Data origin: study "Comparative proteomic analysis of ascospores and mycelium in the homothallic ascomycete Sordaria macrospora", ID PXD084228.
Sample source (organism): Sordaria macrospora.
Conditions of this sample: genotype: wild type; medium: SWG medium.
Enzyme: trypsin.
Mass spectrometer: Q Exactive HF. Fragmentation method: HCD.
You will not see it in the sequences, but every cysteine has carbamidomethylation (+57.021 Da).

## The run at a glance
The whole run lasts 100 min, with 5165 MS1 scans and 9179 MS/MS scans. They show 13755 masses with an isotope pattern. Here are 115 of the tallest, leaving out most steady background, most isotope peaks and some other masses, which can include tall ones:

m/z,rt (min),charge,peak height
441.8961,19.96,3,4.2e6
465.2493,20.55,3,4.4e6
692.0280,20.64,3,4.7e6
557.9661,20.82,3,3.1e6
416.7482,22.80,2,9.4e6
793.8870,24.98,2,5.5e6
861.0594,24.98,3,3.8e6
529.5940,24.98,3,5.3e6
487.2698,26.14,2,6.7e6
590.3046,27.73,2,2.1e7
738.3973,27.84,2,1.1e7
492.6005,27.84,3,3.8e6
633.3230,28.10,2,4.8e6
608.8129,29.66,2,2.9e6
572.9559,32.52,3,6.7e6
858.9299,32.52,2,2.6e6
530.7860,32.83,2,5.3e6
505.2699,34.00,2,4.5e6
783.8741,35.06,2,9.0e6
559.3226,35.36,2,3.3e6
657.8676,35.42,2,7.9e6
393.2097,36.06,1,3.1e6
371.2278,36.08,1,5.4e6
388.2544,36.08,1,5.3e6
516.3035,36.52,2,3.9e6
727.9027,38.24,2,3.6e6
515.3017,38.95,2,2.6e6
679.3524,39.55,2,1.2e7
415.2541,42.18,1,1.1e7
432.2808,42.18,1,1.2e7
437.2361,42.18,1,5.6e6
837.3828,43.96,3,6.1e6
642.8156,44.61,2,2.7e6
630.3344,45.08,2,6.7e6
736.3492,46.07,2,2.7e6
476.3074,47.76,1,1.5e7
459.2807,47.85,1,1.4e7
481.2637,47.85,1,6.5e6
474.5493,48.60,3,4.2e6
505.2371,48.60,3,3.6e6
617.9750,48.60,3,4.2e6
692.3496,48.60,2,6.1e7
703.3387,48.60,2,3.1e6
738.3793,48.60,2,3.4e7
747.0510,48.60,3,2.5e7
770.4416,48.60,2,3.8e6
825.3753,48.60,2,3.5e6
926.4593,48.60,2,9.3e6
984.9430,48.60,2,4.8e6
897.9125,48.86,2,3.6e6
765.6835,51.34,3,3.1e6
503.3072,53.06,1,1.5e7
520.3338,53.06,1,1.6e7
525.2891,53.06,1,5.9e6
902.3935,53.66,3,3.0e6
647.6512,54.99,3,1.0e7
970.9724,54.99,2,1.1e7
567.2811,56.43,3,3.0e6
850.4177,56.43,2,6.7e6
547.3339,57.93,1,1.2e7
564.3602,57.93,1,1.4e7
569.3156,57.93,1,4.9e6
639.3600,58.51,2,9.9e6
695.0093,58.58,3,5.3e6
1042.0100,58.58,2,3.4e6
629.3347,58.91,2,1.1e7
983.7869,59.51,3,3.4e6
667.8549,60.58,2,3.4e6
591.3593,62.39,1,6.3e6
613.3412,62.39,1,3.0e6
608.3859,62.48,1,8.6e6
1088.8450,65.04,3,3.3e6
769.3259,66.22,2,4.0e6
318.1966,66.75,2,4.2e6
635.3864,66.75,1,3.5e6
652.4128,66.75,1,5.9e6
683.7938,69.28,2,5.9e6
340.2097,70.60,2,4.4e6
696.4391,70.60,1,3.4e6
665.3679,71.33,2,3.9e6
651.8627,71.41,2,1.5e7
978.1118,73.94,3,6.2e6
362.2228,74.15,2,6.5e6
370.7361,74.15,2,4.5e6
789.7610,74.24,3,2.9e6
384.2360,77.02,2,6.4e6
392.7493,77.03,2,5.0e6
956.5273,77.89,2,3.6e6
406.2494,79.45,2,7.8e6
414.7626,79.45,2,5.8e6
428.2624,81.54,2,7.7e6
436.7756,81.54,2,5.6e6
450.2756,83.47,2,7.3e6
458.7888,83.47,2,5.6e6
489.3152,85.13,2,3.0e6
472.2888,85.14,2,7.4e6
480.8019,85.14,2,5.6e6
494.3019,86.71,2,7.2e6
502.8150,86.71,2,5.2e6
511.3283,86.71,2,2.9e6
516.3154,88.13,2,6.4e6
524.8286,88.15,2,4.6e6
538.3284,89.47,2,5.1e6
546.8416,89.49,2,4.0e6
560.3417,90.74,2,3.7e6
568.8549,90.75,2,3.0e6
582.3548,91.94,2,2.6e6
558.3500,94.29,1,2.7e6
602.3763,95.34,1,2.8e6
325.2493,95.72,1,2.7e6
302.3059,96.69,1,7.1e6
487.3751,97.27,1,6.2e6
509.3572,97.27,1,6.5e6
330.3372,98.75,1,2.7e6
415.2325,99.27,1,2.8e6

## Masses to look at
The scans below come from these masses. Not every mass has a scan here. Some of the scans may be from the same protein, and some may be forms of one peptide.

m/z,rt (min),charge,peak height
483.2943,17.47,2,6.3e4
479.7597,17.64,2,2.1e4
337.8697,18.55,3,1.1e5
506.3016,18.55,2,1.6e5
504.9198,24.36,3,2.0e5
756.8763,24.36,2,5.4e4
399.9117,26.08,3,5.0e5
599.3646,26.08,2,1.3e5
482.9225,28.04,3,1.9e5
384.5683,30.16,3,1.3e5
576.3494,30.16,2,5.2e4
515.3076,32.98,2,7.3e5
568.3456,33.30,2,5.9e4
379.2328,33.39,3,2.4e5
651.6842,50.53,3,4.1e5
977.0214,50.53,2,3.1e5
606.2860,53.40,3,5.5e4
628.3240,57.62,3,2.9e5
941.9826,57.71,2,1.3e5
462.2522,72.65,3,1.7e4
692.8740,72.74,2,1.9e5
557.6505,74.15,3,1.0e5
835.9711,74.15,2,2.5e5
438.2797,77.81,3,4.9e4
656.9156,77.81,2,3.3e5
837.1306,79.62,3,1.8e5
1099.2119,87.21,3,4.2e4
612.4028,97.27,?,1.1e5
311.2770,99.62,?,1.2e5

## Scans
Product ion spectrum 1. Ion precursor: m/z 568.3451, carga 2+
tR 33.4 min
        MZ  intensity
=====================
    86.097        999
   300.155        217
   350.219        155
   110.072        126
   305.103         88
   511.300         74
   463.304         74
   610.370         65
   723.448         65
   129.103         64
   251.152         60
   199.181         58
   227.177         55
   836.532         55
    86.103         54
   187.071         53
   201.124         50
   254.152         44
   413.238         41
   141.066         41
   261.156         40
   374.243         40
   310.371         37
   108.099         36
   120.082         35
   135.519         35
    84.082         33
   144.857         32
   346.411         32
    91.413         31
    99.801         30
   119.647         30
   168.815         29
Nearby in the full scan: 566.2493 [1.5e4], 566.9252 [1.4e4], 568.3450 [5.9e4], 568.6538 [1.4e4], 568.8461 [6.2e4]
Peaks accounted for: 261.156 -> y2 +NK; 374.243 -> y3 +L; 511.300 -> y4 +H; 610.370 -> y5 +V; 723.448 -> y6 +L; 836.532 -> y7 +I; 187.071 -> b2 +AD; 300.155 -> b3 +I; 413.238 -> b4 +I; 129.103 -> y1-H2O; 199.181 -> internal II-CO; 227.177 -> internal II; 251.152 -> internal HL; 350.219 -> internal LVH; 463.304 -> internal ILVH; 84.082 -> K-NH3 immonium; 86.097 -> L/I immonium; 110.072 -> H immonium
Candidate: ADIILVHLNK, firm

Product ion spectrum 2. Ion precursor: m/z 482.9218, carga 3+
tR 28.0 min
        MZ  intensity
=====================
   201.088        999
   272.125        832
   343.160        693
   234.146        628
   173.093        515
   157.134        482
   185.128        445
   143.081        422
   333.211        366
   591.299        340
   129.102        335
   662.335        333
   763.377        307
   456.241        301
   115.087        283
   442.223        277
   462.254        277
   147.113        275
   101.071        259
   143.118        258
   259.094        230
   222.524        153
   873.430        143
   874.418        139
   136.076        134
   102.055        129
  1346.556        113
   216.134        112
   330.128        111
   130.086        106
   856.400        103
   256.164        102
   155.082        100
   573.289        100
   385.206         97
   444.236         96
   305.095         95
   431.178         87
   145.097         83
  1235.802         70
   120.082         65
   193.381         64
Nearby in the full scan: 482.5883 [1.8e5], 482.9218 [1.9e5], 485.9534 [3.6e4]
Peaks accounted for: 147.113 -> y1 +K; 234.146 -> y2 +S; 333.211 -> y3 +V; 462.254 -> y4 +E; 591.299 -> y5 +E; 662.335 -> y6 +A; 763.377 -> y7 +T; 185.128 -> b2 +IA; 256.164 -> b3 +A; 385.206 -> b4 +E; 456.241 -> b5 +A; 129.102 -> y1-H2O; 130.086 -> y1-NH3; 216.134 -> y2-H2O; 573.289 -> y5-H2O; 873.430 -> y8-H2O; 874.418 -> y8-NH3; 157.134 -> a2; 115.087 -> internal AA-CO; 143.081 -> internal AA; 145.097 -> internal TA-CO; 155.082 -> internal TA-H2O; 173.093 -> internal TA; 201.088 -> internal AE; 272.125 -> internal AAE; 330.128 -> internal AEE; 343.160 -> internal AAEA; 431.178 -> internal TAEE; 101.071 -> Q immonium; 102.055 -> E immonium
Candidate: IAAEAVQTAEEVSK as its M+1 isotope, firm

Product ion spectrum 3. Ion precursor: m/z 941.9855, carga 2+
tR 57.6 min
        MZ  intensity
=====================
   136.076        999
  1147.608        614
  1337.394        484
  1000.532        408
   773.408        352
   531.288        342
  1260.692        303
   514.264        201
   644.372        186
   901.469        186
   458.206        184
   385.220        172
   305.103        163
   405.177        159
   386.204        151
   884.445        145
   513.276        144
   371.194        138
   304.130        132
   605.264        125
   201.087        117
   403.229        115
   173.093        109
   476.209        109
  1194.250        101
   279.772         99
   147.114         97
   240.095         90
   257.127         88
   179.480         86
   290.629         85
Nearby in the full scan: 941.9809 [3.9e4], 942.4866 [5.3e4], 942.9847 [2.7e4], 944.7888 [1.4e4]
Peaks accounted for: 147.114 -> y1 +K; 403.229 -> y3 +QQ; 531.288 -> y4 +Q; 644.372 -> y5 +I; 773.408 -> y6 +E; 901.469 -> y7 +Q; 1000.532 -> y8 +V; 1147.608 -> y9 +F; 1260.692 -> y10 +L; 385.220 -> y3-H2O; 386.204 -> y3-NH3; 513.276 -> y4-H2O; 514.264 -> y4-NH3; 884.445 -> y7-NH3; 304.130 -> b3-H2O; 405.177 -> b4-H2O; 476.209 -> b5-H2O; 173.093 -> internal TA; 201.087 -> internal AE; 371.194 -> internal QEI; 136.076 -> Y immonium
Candidate: GTYTAELFVQEIQQQK, firm

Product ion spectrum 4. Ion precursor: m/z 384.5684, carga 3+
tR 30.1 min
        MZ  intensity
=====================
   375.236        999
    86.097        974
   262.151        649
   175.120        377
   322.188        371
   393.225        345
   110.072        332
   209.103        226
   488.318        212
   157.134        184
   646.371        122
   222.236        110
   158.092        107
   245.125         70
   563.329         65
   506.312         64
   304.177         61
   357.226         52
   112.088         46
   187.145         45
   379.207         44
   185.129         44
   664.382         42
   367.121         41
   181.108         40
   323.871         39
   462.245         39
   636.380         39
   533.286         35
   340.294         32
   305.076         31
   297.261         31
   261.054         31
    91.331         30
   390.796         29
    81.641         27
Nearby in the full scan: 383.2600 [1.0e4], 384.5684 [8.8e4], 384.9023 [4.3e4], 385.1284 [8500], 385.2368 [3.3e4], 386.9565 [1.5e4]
Peaks accounted for: 175.120 -> y1 +R; 262.151 -> y2 +S; 375.236 -> y3 +L; 488.318 -> y4 +L; 185.129 -> b2 +AI; 322.188 -> b3 +H; 393.225 -> b4 +A; 506.312 -> b5 +L; 563.329 -> b6 +G; 664.382 -> b7 +T; 158.092 -> y1-NH3; 245.125 -> y2-NH3; 357.226 -> y3-H2O; 304.177 -> b3-H2O; 646.371 -> b7-H2O; 157.134 -> a2; 636.380 -> a7; 181.108 -> internal HA-CO; 209.103 -> internal HA; 379.207 -> internal HALG; 86.097 -> L/I immonium; 110.072 -> H immonium; 112.088 -> R-NH3 immonium
Candidate: AIHALGTLLSR, firm

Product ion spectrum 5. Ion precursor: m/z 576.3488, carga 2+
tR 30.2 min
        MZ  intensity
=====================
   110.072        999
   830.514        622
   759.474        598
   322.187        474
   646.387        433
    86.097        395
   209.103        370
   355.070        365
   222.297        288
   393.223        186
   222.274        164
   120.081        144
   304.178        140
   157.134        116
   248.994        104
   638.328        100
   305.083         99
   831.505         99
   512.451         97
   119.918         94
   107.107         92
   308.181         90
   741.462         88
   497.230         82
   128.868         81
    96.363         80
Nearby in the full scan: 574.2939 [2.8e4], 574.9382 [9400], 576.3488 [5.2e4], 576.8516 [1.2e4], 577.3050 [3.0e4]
Peaks accounted for: 646.387 -> y6; 759.474 -> y7 +L; 830.514 -> y8 +A; 322.187 -> b3 +AIH; 393.223 -> b4 +A; 741.462 -> y7-H2O; 304.178 -> b3-H2O; 157.134 -> a2; 209.103 -> internal HA; 86.097 -> L/I immonium; 110.072 -> H immonium
Candidate: AIHALGTLLSR, good

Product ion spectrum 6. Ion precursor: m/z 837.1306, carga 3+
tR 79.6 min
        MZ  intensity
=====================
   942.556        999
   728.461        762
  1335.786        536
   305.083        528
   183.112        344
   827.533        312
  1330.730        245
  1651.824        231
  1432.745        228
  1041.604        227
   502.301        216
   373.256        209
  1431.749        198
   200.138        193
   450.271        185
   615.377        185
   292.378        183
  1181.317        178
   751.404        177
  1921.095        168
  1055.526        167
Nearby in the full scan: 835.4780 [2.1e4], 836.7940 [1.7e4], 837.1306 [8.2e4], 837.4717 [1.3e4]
Peaks accounted for: 373.256 -> y3 +VVR; 502.301 -> y4 +E; 615.377 -> y5 +I; 728.461 -> y6 +L; 827.533 -> y7 +V; 942.556 -> y8 +D; 1330.730 -> y12; 1431.749 -> y13 +T; 200.138 -> a2; 1432.745 -> y13 13C
Candidate: QVPGLLQGGQVTSDSVDVLIEVVR as its M+1 isotope, good

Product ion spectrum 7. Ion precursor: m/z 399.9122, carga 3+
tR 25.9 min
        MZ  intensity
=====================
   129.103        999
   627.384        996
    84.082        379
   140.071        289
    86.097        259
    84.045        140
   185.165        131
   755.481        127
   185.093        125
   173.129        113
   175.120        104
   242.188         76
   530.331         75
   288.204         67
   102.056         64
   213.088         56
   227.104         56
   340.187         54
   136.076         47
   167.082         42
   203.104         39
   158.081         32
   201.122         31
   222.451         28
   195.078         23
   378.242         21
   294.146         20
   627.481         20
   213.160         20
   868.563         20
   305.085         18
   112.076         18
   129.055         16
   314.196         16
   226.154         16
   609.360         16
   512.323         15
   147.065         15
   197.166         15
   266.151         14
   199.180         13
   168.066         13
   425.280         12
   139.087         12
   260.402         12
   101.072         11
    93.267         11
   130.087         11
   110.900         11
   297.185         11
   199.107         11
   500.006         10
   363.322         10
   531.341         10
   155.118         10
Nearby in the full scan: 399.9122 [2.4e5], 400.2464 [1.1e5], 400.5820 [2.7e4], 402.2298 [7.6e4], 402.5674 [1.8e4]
Peaks accounted for: 175.120 -> y1 +R; 288.204 -> y2 +I; 530.331 -> y4 +EL; 627.384 -> y5 +P; 314.196 -> y5^2; 755.481 -> y6 +K; 378.242 -> y6^2; 868.563 -> y7 +I; 512.323 -> y4-H2O; 213.088 -> b2-H2O; 102.056 -> a1; 203.104 -> a2; 340.187 -> internal PEL; 84.045 -> E-H2O immonium; 84.082 -> K-NH3 immonium; 86.097 -> L/I immonium
Candidate: ETVIKPELIR, firm

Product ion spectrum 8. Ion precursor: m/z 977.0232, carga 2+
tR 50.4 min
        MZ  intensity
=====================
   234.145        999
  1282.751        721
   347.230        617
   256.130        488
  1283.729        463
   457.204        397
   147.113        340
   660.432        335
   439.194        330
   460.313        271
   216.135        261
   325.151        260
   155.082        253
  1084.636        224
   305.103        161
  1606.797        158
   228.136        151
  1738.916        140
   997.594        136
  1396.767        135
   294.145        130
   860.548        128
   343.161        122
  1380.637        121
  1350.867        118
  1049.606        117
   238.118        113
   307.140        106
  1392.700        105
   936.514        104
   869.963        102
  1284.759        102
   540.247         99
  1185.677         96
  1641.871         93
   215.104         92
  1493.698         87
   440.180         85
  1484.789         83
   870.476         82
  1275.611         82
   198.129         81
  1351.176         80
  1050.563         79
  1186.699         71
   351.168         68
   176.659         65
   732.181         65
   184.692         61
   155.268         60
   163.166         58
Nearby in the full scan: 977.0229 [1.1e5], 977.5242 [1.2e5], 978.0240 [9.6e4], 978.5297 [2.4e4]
Peaks accounted for: 147.113 -> y1 +K; 234.145 -> y2 +S; 347.230 -> y3 +L; 460.313 -> y4 +L; 660.432 -> y6 +SL; 860.548 -> y8 +TV; 997.594 -> y9 +H; 1084.636 -> y10 +S; 1185.677 -> y11 +T; 1282.751 -> y12 +P; 1396.767 -> y13 +N; 1641.871 -> y16 +GTS; 1738.916 -> y17 +P; 869.963 -> y17^2; 215.104 -> b2 +[+42.0106]-AT; 1380.637 -> b14; 1493.698 -> b15 +L; 1606.797 -> b16 +L; 216.135 -> y2-H2O; 294.145 -> b3-H2O; 351.168 -> b4-H2O; 1275.611 -> b13-H2O; 155.082 -> internal PG; 238.118 -> internal TPG-H2O; 256.130 -> internal TPG; 343.161 -> internal PGTS; 457.204 -> internal PGTSN
Candidate: [+42.0106]-ATPGTSNPTSHTVSLLLSK, firm

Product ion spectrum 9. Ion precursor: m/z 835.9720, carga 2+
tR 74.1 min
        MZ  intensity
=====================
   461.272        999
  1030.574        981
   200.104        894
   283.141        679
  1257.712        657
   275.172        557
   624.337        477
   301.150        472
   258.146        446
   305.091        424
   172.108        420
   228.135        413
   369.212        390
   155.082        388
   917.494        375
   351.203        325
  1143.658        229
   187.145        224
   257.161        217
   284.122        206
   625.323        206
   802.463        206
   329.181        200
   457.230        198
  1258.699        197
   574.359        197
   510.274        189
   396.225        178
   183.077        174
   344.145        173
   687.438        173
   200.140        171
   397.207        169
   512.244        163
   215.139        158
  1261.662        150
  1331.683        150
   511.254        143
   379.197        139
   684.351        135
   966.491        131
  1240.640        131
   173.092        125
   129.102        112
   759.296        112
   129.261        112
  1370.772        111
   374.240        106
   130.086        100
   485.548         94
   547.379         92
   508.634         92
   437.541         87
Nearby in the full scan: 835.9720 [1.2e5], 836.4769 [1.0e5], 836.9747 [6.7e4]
Peaks accounted for: 275.172 -> y2 +QK; 374.240 -> y3 +V; 461.272 -> y4 +S; 574.359 -> y5 +I; 687.438 -> y6 +L; 802.463 -> y7 +D; 917.494 -> y8 +D; 1030.574 -> y9 +L; 1143.658 -> y10 +I; 1257.712 -> y11 +N; 1370.772 -> y12 +I; 200.104 -> b2 +QA; 301.150 -> b3 +T; 129.102 -> y1-H2O; 130.086 -> y1-NH3; 257.161 -> y2-H2O; 258.146 -> y2-NH3; 183.077 -> b2-NH3; 283.141 -> b3-H2O; 284.122 -> b3-NH3; 396.225 -> b4-H2O; 397.207 -> b4-NH3; 510.274 -> b5-H2O; 511.254 -> b5-NH3; 624.337 -> b6-NH3; 966.491 -> b9-H2O; 172.108 -> a2; 155.082 -> internal AT-H2O; 173.092 -> internal AT; 187.145 -> internal TI-CO; 200.140 -> internal IN-CO; 215.139 -> internal TI; 228.135 -> internal IN; 329.181 -> internal TIN; 344.145 -> internal LDD; 457.230 -> internal ILDD
Candidate: QATINILDDLISVQK, firm

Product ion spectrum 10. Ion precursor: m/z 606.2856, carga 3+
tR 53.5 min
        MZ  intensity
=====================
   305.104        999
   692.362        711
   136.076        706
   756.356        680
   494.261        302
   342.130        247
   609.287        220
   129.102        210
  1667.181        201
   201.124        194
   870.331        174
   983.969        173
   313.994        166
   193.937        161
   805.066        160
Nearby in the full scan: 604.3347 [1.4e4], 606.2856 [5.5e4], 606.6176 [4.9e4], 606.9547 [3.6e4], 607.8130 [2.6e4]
Peaks accounted for: 494.261 -> y4; 609.287 -> y5 +D; 756.356 -> y6 +F; 129.102 -> y1-H2O; 692.362 -> y6-CH4SO; 342.130 -> internal PDE; 136.076 -> Y immonium
Candidate: YTLPDENEVFDSM[+15.9949]LK, tentative

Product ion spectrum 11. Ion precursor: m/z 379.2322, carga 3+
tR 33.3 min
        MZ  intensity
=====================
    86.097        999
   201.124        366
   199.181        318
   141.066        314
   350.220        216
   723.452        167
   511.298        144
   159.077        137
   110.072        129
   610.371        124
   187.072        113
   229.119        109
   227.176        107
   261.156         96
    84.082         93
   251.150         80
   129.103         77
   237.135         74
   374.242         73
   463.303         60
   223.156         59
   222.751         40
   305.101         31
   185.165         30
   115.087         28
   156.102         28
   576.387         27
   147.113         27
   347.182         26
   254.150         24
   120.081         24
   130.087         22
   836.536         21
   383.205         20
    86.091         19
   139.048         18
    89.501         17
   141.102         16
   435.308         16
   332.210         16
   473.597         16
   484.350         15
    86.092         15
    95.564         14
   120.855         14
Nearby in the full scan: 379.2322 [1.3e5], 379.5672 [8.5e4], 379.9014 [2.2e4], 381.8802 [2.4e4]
Same neutral mass as scan 1, at another charge and at about the same time. The peaks in common include scan 1's b2, y2, y3, y4, y5, y6 and y7.
Peaks accounted for: 147.113 -> y1 +K; 261.156 -> y2 +N; 374.242 -> y3 +L; 511.298 -> y4 +H; 610.371 -> y5 +V; 723.452 -> y6 +L; 836.536 -> y7 +I; 187.072 -> b2 +AD; 129.103 -> y1-H2O; 130.087 -> y1-NH3; 159.077 -> a2; 199.181 -> internal II-CO; 201.124 -> internal DI-CO; 223.156 -> internal HL-CO; 227.176 -> internal II; 229.119 -> internal DI; 237.135 -> internal VH; 251.150 -> internal HL; 350.220 -> internal LVH; 463.303 -> internal ILVH; 84.082 -> K-NH3 immonium; 86.097 -> L/I immonium; 110.072 -> H immonium
Candidate: ADIILVHLNK, firm

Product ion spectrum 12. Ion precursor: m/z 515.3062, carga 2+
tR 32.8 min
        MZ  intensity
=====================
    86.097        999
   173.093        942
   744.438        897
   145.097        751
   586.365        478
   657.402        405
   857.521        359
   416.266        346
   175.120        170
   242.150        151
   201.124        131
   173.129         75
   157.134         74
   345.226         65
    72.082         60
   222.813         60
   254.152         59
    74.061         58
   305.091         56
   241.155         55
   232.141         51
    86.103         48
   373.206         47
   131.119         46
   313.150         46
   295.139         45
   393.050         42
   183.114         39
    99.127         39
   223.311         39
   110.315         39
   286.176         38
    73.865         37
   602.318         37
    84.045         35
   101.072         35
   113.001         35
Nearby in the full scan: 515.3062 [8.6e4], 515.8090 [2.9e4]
Peaks accounted for: 175.120 -> y1 +R; 232.141 -> y2 +G; 345.226 -> y3 +L; 416.266 -> y4 +A; 586.365 -> y6 +AV; 657.402 -> y7 +A; 744.438 -> y8 +S; 857.521 -> y9 +L; 173.093 -> b2 +TA; 286.176 -> b3 +L; 373.206 -> b4 +S; 74.061 -> a1; 145.097 -> a2; 173.129 -> internal LS-CO; 183.114 -> internal LS-H2O; 201.124 -> internal LS; 242.150 -> internal AAV; 72.082 -> V immonium; 86.097 -> L/I immonium
Candidate: TALSAAVALGR, firm

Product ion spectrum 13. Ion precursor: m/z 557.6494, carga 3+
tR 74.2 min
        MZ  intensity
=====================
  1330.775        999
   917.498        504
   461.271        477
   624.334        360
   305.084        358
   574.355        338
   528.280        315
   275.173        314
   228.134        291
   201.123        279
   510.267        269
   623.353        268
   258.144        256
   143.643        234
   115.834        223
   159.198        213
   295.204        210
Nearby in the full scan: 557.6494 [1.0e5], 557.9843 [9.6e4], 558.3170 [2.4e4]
Same neutral mass as scan 9, in a different charge state and at about the same time. Shared peaks include that scan's y2, y4, y5 and y8.
Peaks accounted for: 275.173 -> y2 +QK; 461.271 -> y4 +SV; 574.355 -> y5 +I; 917.498 -> y8 +DDL; 528.280 -> b5; 258.144 -> y2-NH3; 510.267 -> b5-H2O; 623.353 -> b6-H2O; 624.334 -> b6-NH3; 201.123 -> internal IS; 228.134 -> internal IN
Candidate: QATINILDDLISVQK, good

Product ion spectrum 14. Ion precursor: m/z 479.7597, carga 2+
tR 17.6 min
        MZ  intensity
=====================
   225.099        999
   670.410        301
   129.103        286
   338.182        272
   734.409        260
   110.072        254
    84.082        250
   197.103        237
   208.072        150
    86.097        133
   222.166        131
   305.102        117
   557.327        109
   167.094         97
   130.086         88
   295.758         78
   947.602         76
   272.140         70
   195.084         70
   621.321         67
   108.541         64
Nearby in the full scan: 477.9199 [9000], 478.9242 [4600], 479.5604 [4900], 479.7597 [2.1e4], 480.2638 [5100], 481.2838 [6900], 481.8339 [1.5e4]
Peaks accounted for: 621.321 -> y5; 734.409 -> y6 +L; 225.099 -> b2 +SH; 338.182 -> b3 +L; 129.103 -> y1-H2O; 130.086 -> y1-NH3; 557.327 -> y5-CH4SO; 670.410 -> y6-CH4SO; 197.103 -> a2; 84.082 -> K-NH3 immonium; 86.097 -> L/I immonium; 110.072 -> H immonium
Candidate: SHLVDM[+15.9949]LK, good

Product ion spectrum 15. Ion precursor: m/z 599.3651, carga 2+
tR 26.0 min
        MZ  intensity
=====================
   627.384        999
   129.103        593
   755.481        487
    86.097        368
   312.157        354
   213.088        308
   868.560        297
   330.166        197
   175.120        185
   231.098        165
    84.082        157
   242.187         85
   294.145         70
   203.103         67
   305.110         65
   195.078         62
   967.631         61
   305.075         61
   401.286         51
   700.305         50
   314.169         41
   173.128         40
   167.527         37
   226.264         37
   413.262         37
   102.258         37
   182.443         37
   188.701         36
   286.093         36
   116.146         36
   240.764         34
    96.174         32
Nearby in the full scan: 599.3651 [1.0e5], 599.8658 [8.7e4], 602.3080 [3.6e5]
The same neutral mass as scan 7, in a different charge state and at about the same time. Shared peaks include that scan's y1, y5, y6 and y7.
Peaks accounted for: 175.120 -> y1 +R; 401.286 -> y3 +LI; 627.384 -> y5 +PE; 755.481 -> y6 +K; 868.560 -> y7 +I; 967.631 -> y8 +V; 231.098 -> b2 +ET; 330.166 -> b3 +V; 213.088 -> b2-H2O; 312.157 -> b3-H2O; 203.103 -> a2; 242.187 -> internal IK; 84.082 -> K-NH3 immonium; 86.097 -> L/I immonium
Candidate: ETVIKPELIR, firm

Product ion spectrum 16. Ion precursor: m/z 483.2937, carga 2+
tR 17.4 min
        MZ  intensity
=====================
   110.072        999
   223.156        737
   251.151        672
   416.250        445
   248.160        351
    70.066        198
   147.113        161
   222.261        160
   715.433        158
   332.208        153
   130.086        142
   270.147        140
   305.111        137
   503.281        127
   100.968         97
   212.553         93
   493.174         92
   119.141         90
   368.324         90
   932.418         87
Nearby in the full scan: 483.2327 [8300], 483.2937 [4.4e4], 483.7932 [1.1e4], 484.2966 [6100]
Peaks accounted for: 147.113 -> y1 +K; 248.160 -> y2 +T; 416.250 -> y4 +PA; 503.281 -> y5 +S; 715.433 -> y7 +VL; 251.151 -> b2 +HL; 130.086 -> y1-NH3; 332.208 -> b3-H2O; 223.156 -> a2; 270.147 -> internal PAT; 70.066 -> P immonium; 110.072 -> H immonium
Candidate: HLVLSPATK, firm

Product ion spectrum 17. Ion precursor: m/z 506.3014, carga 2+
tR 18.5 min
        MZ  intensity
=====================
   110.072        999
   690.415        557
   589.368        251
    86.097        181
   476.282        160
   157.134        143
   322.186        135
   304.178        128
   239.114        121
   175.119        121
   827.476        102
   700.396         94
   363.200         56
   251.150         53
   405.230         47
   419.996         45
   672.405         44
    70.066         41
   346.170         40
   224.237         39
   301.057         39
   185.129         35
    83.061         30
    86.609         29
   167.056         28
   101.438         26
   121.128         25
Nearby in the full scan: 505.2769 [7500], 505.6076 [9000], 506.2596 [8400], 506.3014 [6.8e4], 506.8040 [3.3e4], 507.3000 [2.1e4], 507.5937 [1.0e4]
Peaks accounted for: 175.119 -> y1 +R; 363.200 -> y3 +ST; 476.282 -> y4 +I; 589.368 -> y5 +I; 690.415 -> y6 +T; 827.476 -> y7 +H; 185.129 -> b2 +AL; 322.186 -> b3 +H; 346.170 -> y3-NH3; 672.405 -> y6-H2O; 304.178 -> b3-H2O; 405.230 -> b4-H2O; 157.134 -> a2; 239.114 -> internal HT; 251.150 -> internal LH; 86.097 -> L/I immonium; 110.072 -> H immonium
Candidate: ALHTIISTR, firm

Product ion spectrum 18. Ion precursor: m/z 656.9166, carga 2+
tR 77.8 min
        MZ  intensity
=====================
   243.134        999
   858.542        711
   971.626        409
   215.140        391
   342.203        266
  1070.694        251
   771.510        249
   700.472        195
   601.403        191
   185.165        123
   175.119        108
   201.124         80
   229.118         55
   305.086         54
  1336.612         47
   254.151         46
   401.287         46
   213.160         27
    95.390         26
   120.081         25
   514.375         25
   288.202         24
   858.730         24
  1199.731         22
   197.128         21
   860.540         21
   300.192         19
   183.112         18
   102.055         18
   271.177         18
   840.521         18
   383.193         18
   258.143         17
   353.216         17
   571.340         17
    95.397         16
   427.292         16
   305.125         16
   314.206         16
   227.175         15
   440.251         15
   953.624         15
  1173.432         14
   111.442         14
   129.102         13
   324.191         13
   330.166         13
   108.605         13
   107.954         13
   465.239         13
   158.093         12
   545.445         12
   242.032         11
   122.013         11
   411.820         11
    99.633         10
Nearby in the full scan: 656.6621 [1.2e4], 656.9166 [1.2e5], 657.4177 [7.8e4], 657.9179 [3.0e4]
Peaks accounted for: 175.119 -> y1 +R; 288.202 -> y2 +I; 401.287 -> y3 +L; 514.375 -> y4 +L; 601.403 -> y5 +S; 700.472 -> y6 +V; 771.510 -> y7 +A; 858.542 -> y8 +S; 971.626 -> y9 +L; 1070.694 -> y10 +V; 1199.731 -> y11 +E; 243.134 -> b2 +LE; 342.203 -> b3 +V; 158.093 -> y1-NH3; 271.177 -> y2-NH3; 953.624 -> y9-H2O; 324.191 -> b3-H2O; 215.140 -> a2; 314.206 -> a3; 183.112 -> internal LS-H2O; 185.165 -> internal VL-CO; 201.124 -> internal LS; 213.160 -> internal VL; 227.175 -> internal LL; 229.118 -> internal EV; 258.143 -> internal SAV; 300.192 -> internal VLS; 427.292 -> internal SLLI; 102.055 -> E immonium
Candidate: LEVLSAVSLLIR, firm

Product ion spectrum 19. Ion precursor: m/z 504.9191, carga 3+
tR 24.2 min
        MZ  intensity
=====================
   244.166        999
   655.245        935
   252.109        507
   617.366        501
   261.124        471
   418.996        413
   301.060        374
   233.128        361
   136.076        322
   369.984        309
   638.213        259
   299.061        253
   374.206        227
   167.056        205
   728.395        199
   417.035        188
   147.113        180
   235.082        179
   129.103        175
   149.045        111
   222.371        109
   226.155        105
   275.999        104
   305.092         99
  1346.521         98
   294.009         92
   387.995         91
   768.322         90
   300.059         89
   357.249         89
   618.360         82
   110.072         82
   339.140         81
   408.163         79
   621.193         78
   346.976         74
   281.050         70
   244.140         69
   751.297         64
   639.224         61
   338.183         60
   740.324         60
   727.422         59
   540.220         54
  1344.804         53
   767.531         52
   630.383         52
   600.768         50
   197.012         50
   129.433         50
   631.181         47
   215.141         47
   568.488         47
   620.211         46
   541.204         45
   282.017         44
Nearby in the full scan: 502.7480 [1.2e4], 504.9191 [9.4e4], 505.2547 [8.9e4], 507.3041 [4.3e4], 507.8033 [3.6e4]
Peaks accounted for: 147.113 -> y1 +K; 244.166 -> y2 +P; 357.249 -> y3 +L; 617.366 -> y5 +PY; 252.109 -> b2 +NH; 339.140 -> b3 +S; 540.220 -> b5 +SN; 655.245 -> b6 +D; 768.322 -> b7 +L; 129.103 -> y1-H2O; 226.155 -> y2-H2O; 728.395 -> y6-NH3; 235.082 -> b2-NH3; 408.163 -> b4-H2O; 638.213 -> b6-NH3; 751.297 -> b7-NH3; 233.128 -> internal PY-CO; 261.124 -> internal PY; 374.206 -> internal PYL; 110.072 -> H immonium; 136.076 -> Y immonium
Candidate: NHSSNDLQPYLPK, firm

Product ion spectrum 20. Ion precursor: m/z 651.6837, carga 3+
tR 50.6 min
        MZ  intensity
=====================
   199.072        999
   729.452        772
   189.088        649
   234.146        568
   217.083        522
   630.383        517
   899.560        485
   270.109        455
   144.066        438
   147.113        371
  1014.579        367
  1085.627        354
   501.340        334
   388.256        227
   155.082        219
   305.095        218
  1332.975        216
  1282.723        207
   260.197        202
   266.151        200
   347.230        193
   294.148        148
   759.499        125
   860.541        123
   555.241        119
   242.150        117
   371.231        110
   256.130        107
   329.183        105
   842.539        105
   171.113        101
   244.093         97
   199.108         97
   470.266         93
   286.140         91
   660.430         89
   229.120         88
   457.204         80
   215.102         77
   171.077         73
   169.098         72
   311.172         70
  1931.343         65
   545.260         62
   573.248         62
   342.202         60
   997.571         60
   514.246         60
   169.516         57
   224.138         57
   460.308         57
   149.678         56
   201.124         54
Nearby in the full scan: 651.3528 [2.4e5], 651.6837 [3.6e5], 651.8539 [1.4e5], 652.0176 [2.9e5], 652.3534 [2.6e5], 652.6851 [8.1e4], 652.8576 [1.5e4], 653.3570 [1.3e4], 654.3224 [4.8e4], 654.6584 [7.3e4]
Same neutral mass as scan 8, in a different charge state and at about the same time. Recurring here: that scan's b2, y1, y2, y3, y4, y6, y8 and y12.
Peaks accounted for: 147.113 -> y1 +K; 234.146 -> y2 +S; 347.230 -> y3 +L; 460.308 -> y4 +L; 660.430 -> y6 +SL; 759.499 -> y7 +V; 860.541 -> y8 +T; 1282.723 -> y12; 215.102 -> b2 +[+42.0106]-AT; 842.539 -> y8-H2O; 294.148 -> b3-H2O
Candidate: [+42.0106]-ATPGTSNPTSHTVSLLLSK, firm

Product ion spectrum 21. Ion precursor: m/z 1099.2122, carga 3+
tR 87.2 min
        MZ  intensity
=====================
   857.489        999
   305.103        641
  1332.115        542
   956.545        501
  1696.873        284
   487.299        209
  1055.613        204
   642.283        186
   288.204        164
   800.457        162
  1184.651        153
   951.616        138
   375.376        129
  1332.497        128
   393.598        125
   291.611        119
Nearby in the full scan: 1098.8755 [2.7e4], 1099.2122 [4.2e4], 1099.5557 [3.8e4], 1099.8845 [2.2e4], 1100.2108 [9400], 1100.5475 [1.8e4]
Peaks accounted for: 288.204 -> y2 +LR; 487.299 -> y4 +AQ; 800.457 -> y7 +ELA; 857.489 -> y8 +G; 956.545 -> y9 +V; 1055.613 -> y10 +V; 1184.651 -> y11 +E; 1696.873 -> y15; 642.283 -> internal PWTQE
Candidate: AIDTVAAFSSSGASFDAPWTQEVVGELAAQLR as its M+1 isotope, good; alternatively AIDTVAAFSSSGASFDAPWTQ[+0.9840]EVVGELAAQLR, speculative

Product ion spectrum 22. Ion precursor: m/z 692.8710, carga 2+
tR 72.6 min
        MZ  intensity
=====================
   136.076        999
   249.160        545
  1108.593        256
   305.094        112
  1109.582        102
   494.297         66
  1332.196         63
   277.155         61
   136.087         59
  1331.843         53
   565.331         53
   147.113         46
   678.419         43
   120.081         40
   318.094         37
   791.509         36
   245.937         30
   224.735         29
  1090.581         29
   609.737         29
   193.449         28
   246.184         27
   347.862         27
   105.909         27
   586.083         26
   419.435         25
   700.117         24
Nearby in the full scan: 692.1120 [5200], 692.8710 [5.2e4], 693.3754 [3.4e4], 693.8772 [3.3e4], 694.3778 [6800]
Peaks accounted for: 147.113 -> y1 +K; 246.184 -> y2 +V; 494.297 -> y4 +TF; 565.331 -> y5 +A; 678.419 -> y6 +L; 791.509 -> y7 +L; 1108.593 -> y10 +SDD; 277.155 -> b2 +YL; 1090.581 -> y10-H2O; 249.160 -> a2; 318.094 -> internal SDD; 120.081 -> F immonium; 136.076 -> Y immonium
Candidate: YLSDDLLATFVK, firm

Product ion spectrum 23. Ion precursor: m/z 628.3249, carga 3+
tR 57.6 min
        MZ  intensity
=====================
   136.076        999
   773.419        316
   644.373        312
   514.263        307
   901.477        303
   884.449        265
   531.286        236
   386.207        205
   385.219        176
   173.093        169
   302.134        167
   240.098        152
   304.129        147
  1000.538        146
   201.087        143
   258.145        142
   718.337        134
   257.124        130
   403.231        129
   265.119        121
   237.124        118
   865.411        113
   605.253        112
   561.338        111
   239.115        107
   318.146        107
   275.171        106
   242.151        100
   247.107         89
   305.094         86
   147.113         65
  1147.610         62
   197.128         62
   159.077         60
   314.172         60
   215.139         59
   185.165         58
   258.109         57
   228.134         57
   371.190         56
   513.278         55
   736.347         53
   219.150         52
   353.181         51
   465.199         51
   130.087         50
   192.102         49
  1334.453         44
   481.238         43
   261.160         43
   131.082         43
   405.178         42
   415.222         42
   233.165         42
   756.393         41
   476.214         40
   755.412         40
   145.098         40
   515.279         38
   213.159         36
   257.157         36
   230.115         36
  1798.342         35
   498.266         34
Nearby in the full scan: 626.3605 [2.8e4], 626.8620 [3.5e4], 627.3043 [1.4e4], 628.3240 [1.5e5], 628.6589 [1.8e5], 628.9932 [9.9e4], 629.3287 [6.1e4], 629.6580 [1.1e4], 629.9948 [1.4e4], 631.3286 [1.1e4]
The same neutral mass as scan 3, in a different charge state and at about the same time. Recurring here: that scan's y1, y3, y4, y5, y6, y7, y8 and y9.
Peaks accounted for: 147.113 -> y1 +K; 275.171 -> y2 +Q; 403.231 -> y3 +Q; 531.286 -> y4 +Q; 644.373 -> y5 +I; 773.419 -> y6 +E; 901.477 -> y7 +Q; 1000.538 -> y8 +V; 1147.610 -> y9 +F; 159.077 -> b2 +GT; 736.347 -> b7; 130.087 -> y1-NH3; 258.145 -> y2-NH3; 385.219 -> y3-H2O; 386.207 -> y3-NH3; 513.278 -> y4-H2O; 514.263 -> y4-NH3; 314.172 -> y5-NH3^2; 755.412 -> y6-H2O; 756.393 -> y6-NH3; 884.449 -> y7-NH3; 304.129 -> b3-H2O; 405.178 -> b4-H2O; 476.214 -> b5-H2O; 605.253 -> b6-H2O; 718.337 -> b7-H2O; 865.411 -> b8-H2O; 131.082 -> a2; 145.098 -> internal TA-CO; 173.093 -> internal TA; 201.087 -> internal AE; 228.134 -> internal VQ; 230.115 -> internal QE-CO; 233.165 -> internal LF-CO; 237.124 -> internal TY-CO; 240.098 -> internal QE-H2O; 242.151 -> internal IQ; 247.107 -> internal TY-H2O; 257.124 -> internal QQ; 258.109 -> internal QE; 261.160 -> internal LF; 265.119 -> internal TY; 302.134 -> internal TAE; 353.181 -> internal QEI-H2O; 371.190 -> internal QEI; 415.222 -> internal TAEL; 465.199 -> internal YTAE; 498.266 -> internal IQQQ; 136.076 -> Y immonium
Candidate: GTYTAELFVQEIQQQK, firm

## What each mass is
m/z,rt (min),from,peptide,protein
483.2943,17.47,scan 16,HLVLSPATK,TATA-binding protein interacting (TIP20) domain-containing protein (A0A8S8ZMD9)
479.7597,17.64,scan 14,SHLVDM[+15.9949]LK,TATA-binding protein interacting (TIP20) domain-containing protein (A0A8S8ZMD9)
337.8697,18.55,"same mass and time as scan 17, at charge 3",ALHTIISTR,TATA-binding protein interacting (TIP20) domain-containing protein (A0A8S8ZMD9)
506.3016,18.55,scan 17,ALHTIISTR,TATA-binding protein interacting (TIP20) domain-containing protein (A0A8S8ZMD9)
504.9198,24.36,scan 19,NHSSNDLQPYLPK,TATA-binding protein interacting (TIP20) domain-containing protein (A0A8S8ZMD9)
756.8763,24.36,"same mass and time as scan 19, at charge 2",NHSSNDLQPYLPK,TATA-binding protein interacting (TIP20) domain-containing protein (A0A8S8ZMD9)
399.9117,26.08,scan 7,ETVIKPELIR,TATA-binding protein interacting (TIP20) domain-containing protein (A0A8S8ZMD9)
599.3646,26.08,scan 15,ETVIKPELIR,TATA-binding protein interacting (TIP20) domain-containing protein (A0A8S8ZMD9)
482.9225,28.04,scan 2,IAAEAVQTAEEVSK as its M+1 isotope,TATA-binding protein interacting (TIP20) domain-containing protein (A0A8S8ZMD9)
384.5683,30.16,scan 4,AIHALGTLLSR,TATA-binding protein interacting (TIP20) domain-containing protein (A0A8S8ZMD9)
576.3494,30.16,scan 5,AIHALGTLLSR,TATA-binding protein interacting (TIP20) domain-containing protein (A0A8S8ZMD9)
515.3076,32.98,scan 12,TALSAAVALGR,TATA-binding protein interacting (TIP20) domain-containing protein (A0A8S8ZMD9)
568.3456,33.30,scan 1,ADIILVHLNK,TATA-binding protein interacting (TIP20) domain-containing protein (A0A8S8ZMD9)
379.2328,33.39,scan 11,ADIILVHLNK,TATA-binding protein interacting (TIP20) domain-containing protein (A0A8S8ZMD9)
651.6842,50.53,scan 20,[+42.0106]-ATPGTSNPTSHTVSLLLSK,TATA-binding protein interacting (TIP20) domain-containing protein (A0A8S8ZMD9)
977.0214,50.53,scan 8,[+42.0106]-ATPGTSNPTSHTVSLLLSK,TATA-binding protein interacting (TIP20) domain-containing protein (A0A8S8ZMD9)
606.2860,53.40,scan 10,YTLPDENEVFDSM[+15.9949]LK (uncertain),"TATA-binding protein interacting (TIP20) domain-containing protein (A0A8S8ZMD9), if the peptide is right"
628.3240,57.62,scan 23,GTYTAELFVQEIQQQK,TATA-binding protein interacting (TIP20) domain-containing protein (A0A8S8ZMD9)
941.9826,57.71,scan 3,GTYTAELFVQEIQQQK,TATA-binding protein interacting (TIP20) domain-containing protein (A0A8S8ZMD9)
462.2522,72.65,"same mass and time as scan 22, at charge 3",YLSDDLLATFVK,TATA-binding protein interacting (TIP20) domain-containing protein (A0A8S8ZMD9)
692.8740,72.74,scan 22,YLSDDLLATFVK,TATA-binding protein interacting (TIP20) domain-containing protein (A0A8S8ZMD9)
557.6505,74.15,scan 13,QATINILDDLISVQK,TATA-binding protein interacting (TIP20) domain-containing protein (A0A8S8ZMD9)
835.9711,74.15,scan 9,QATINILDDLISVQK,TATA-binding protein interacting (TIP20) domain-containing protein (A0A8S8ZMD9)
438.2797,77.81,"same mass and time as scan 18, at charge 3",LEVLSAVSLLIR,TATA-binding protein interacting (TIP20) domain-containing protein (A0A8S8ZMD9)
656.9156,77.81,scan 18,LEVLSAVSLLIR,TATA-binding protein interacting (TIP20) domain-containing protein (A0A8S8ZMD9)
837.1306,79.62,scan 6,QVPGLLQGGQVTSDSVDVLIEVVR as its M+1 isotope,TATA-binding protein interacting (TIP20) domain-containing protein (A0A8S8ZMD9)
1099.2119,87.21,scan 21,AIDTVAAFSSSGASFDAPWTQEVVGELAAQLR as its M+1 isotope,TATA-binding protein interacting (TIP20) domain-containing protein (A0A8S8ZMD9)
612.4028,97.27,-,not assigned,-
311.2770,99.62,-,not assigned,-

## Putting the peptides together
- Scans 1, 2, 3, 4, 5, 6, 7, 8, 9, 11, 12, 13, 14, 15, 16, 17, 18, 19, 20, 21, 22 and 23: 16 peptides of TATA-binding protein interacting (TIP20) domain-containing protein (SMACR_07972, A0A8S8ZMD9). These scans cover residues 2-20, 161-184, 229-240, 401-409, 441-452, 543-557, 615-627, 643-656, 698-708, 746-777, 793-801, 920-935, 975-985, 1109-1116, 1142-1151 and 1159-1168 of its 1348 residues. Scan 10 may belong here too.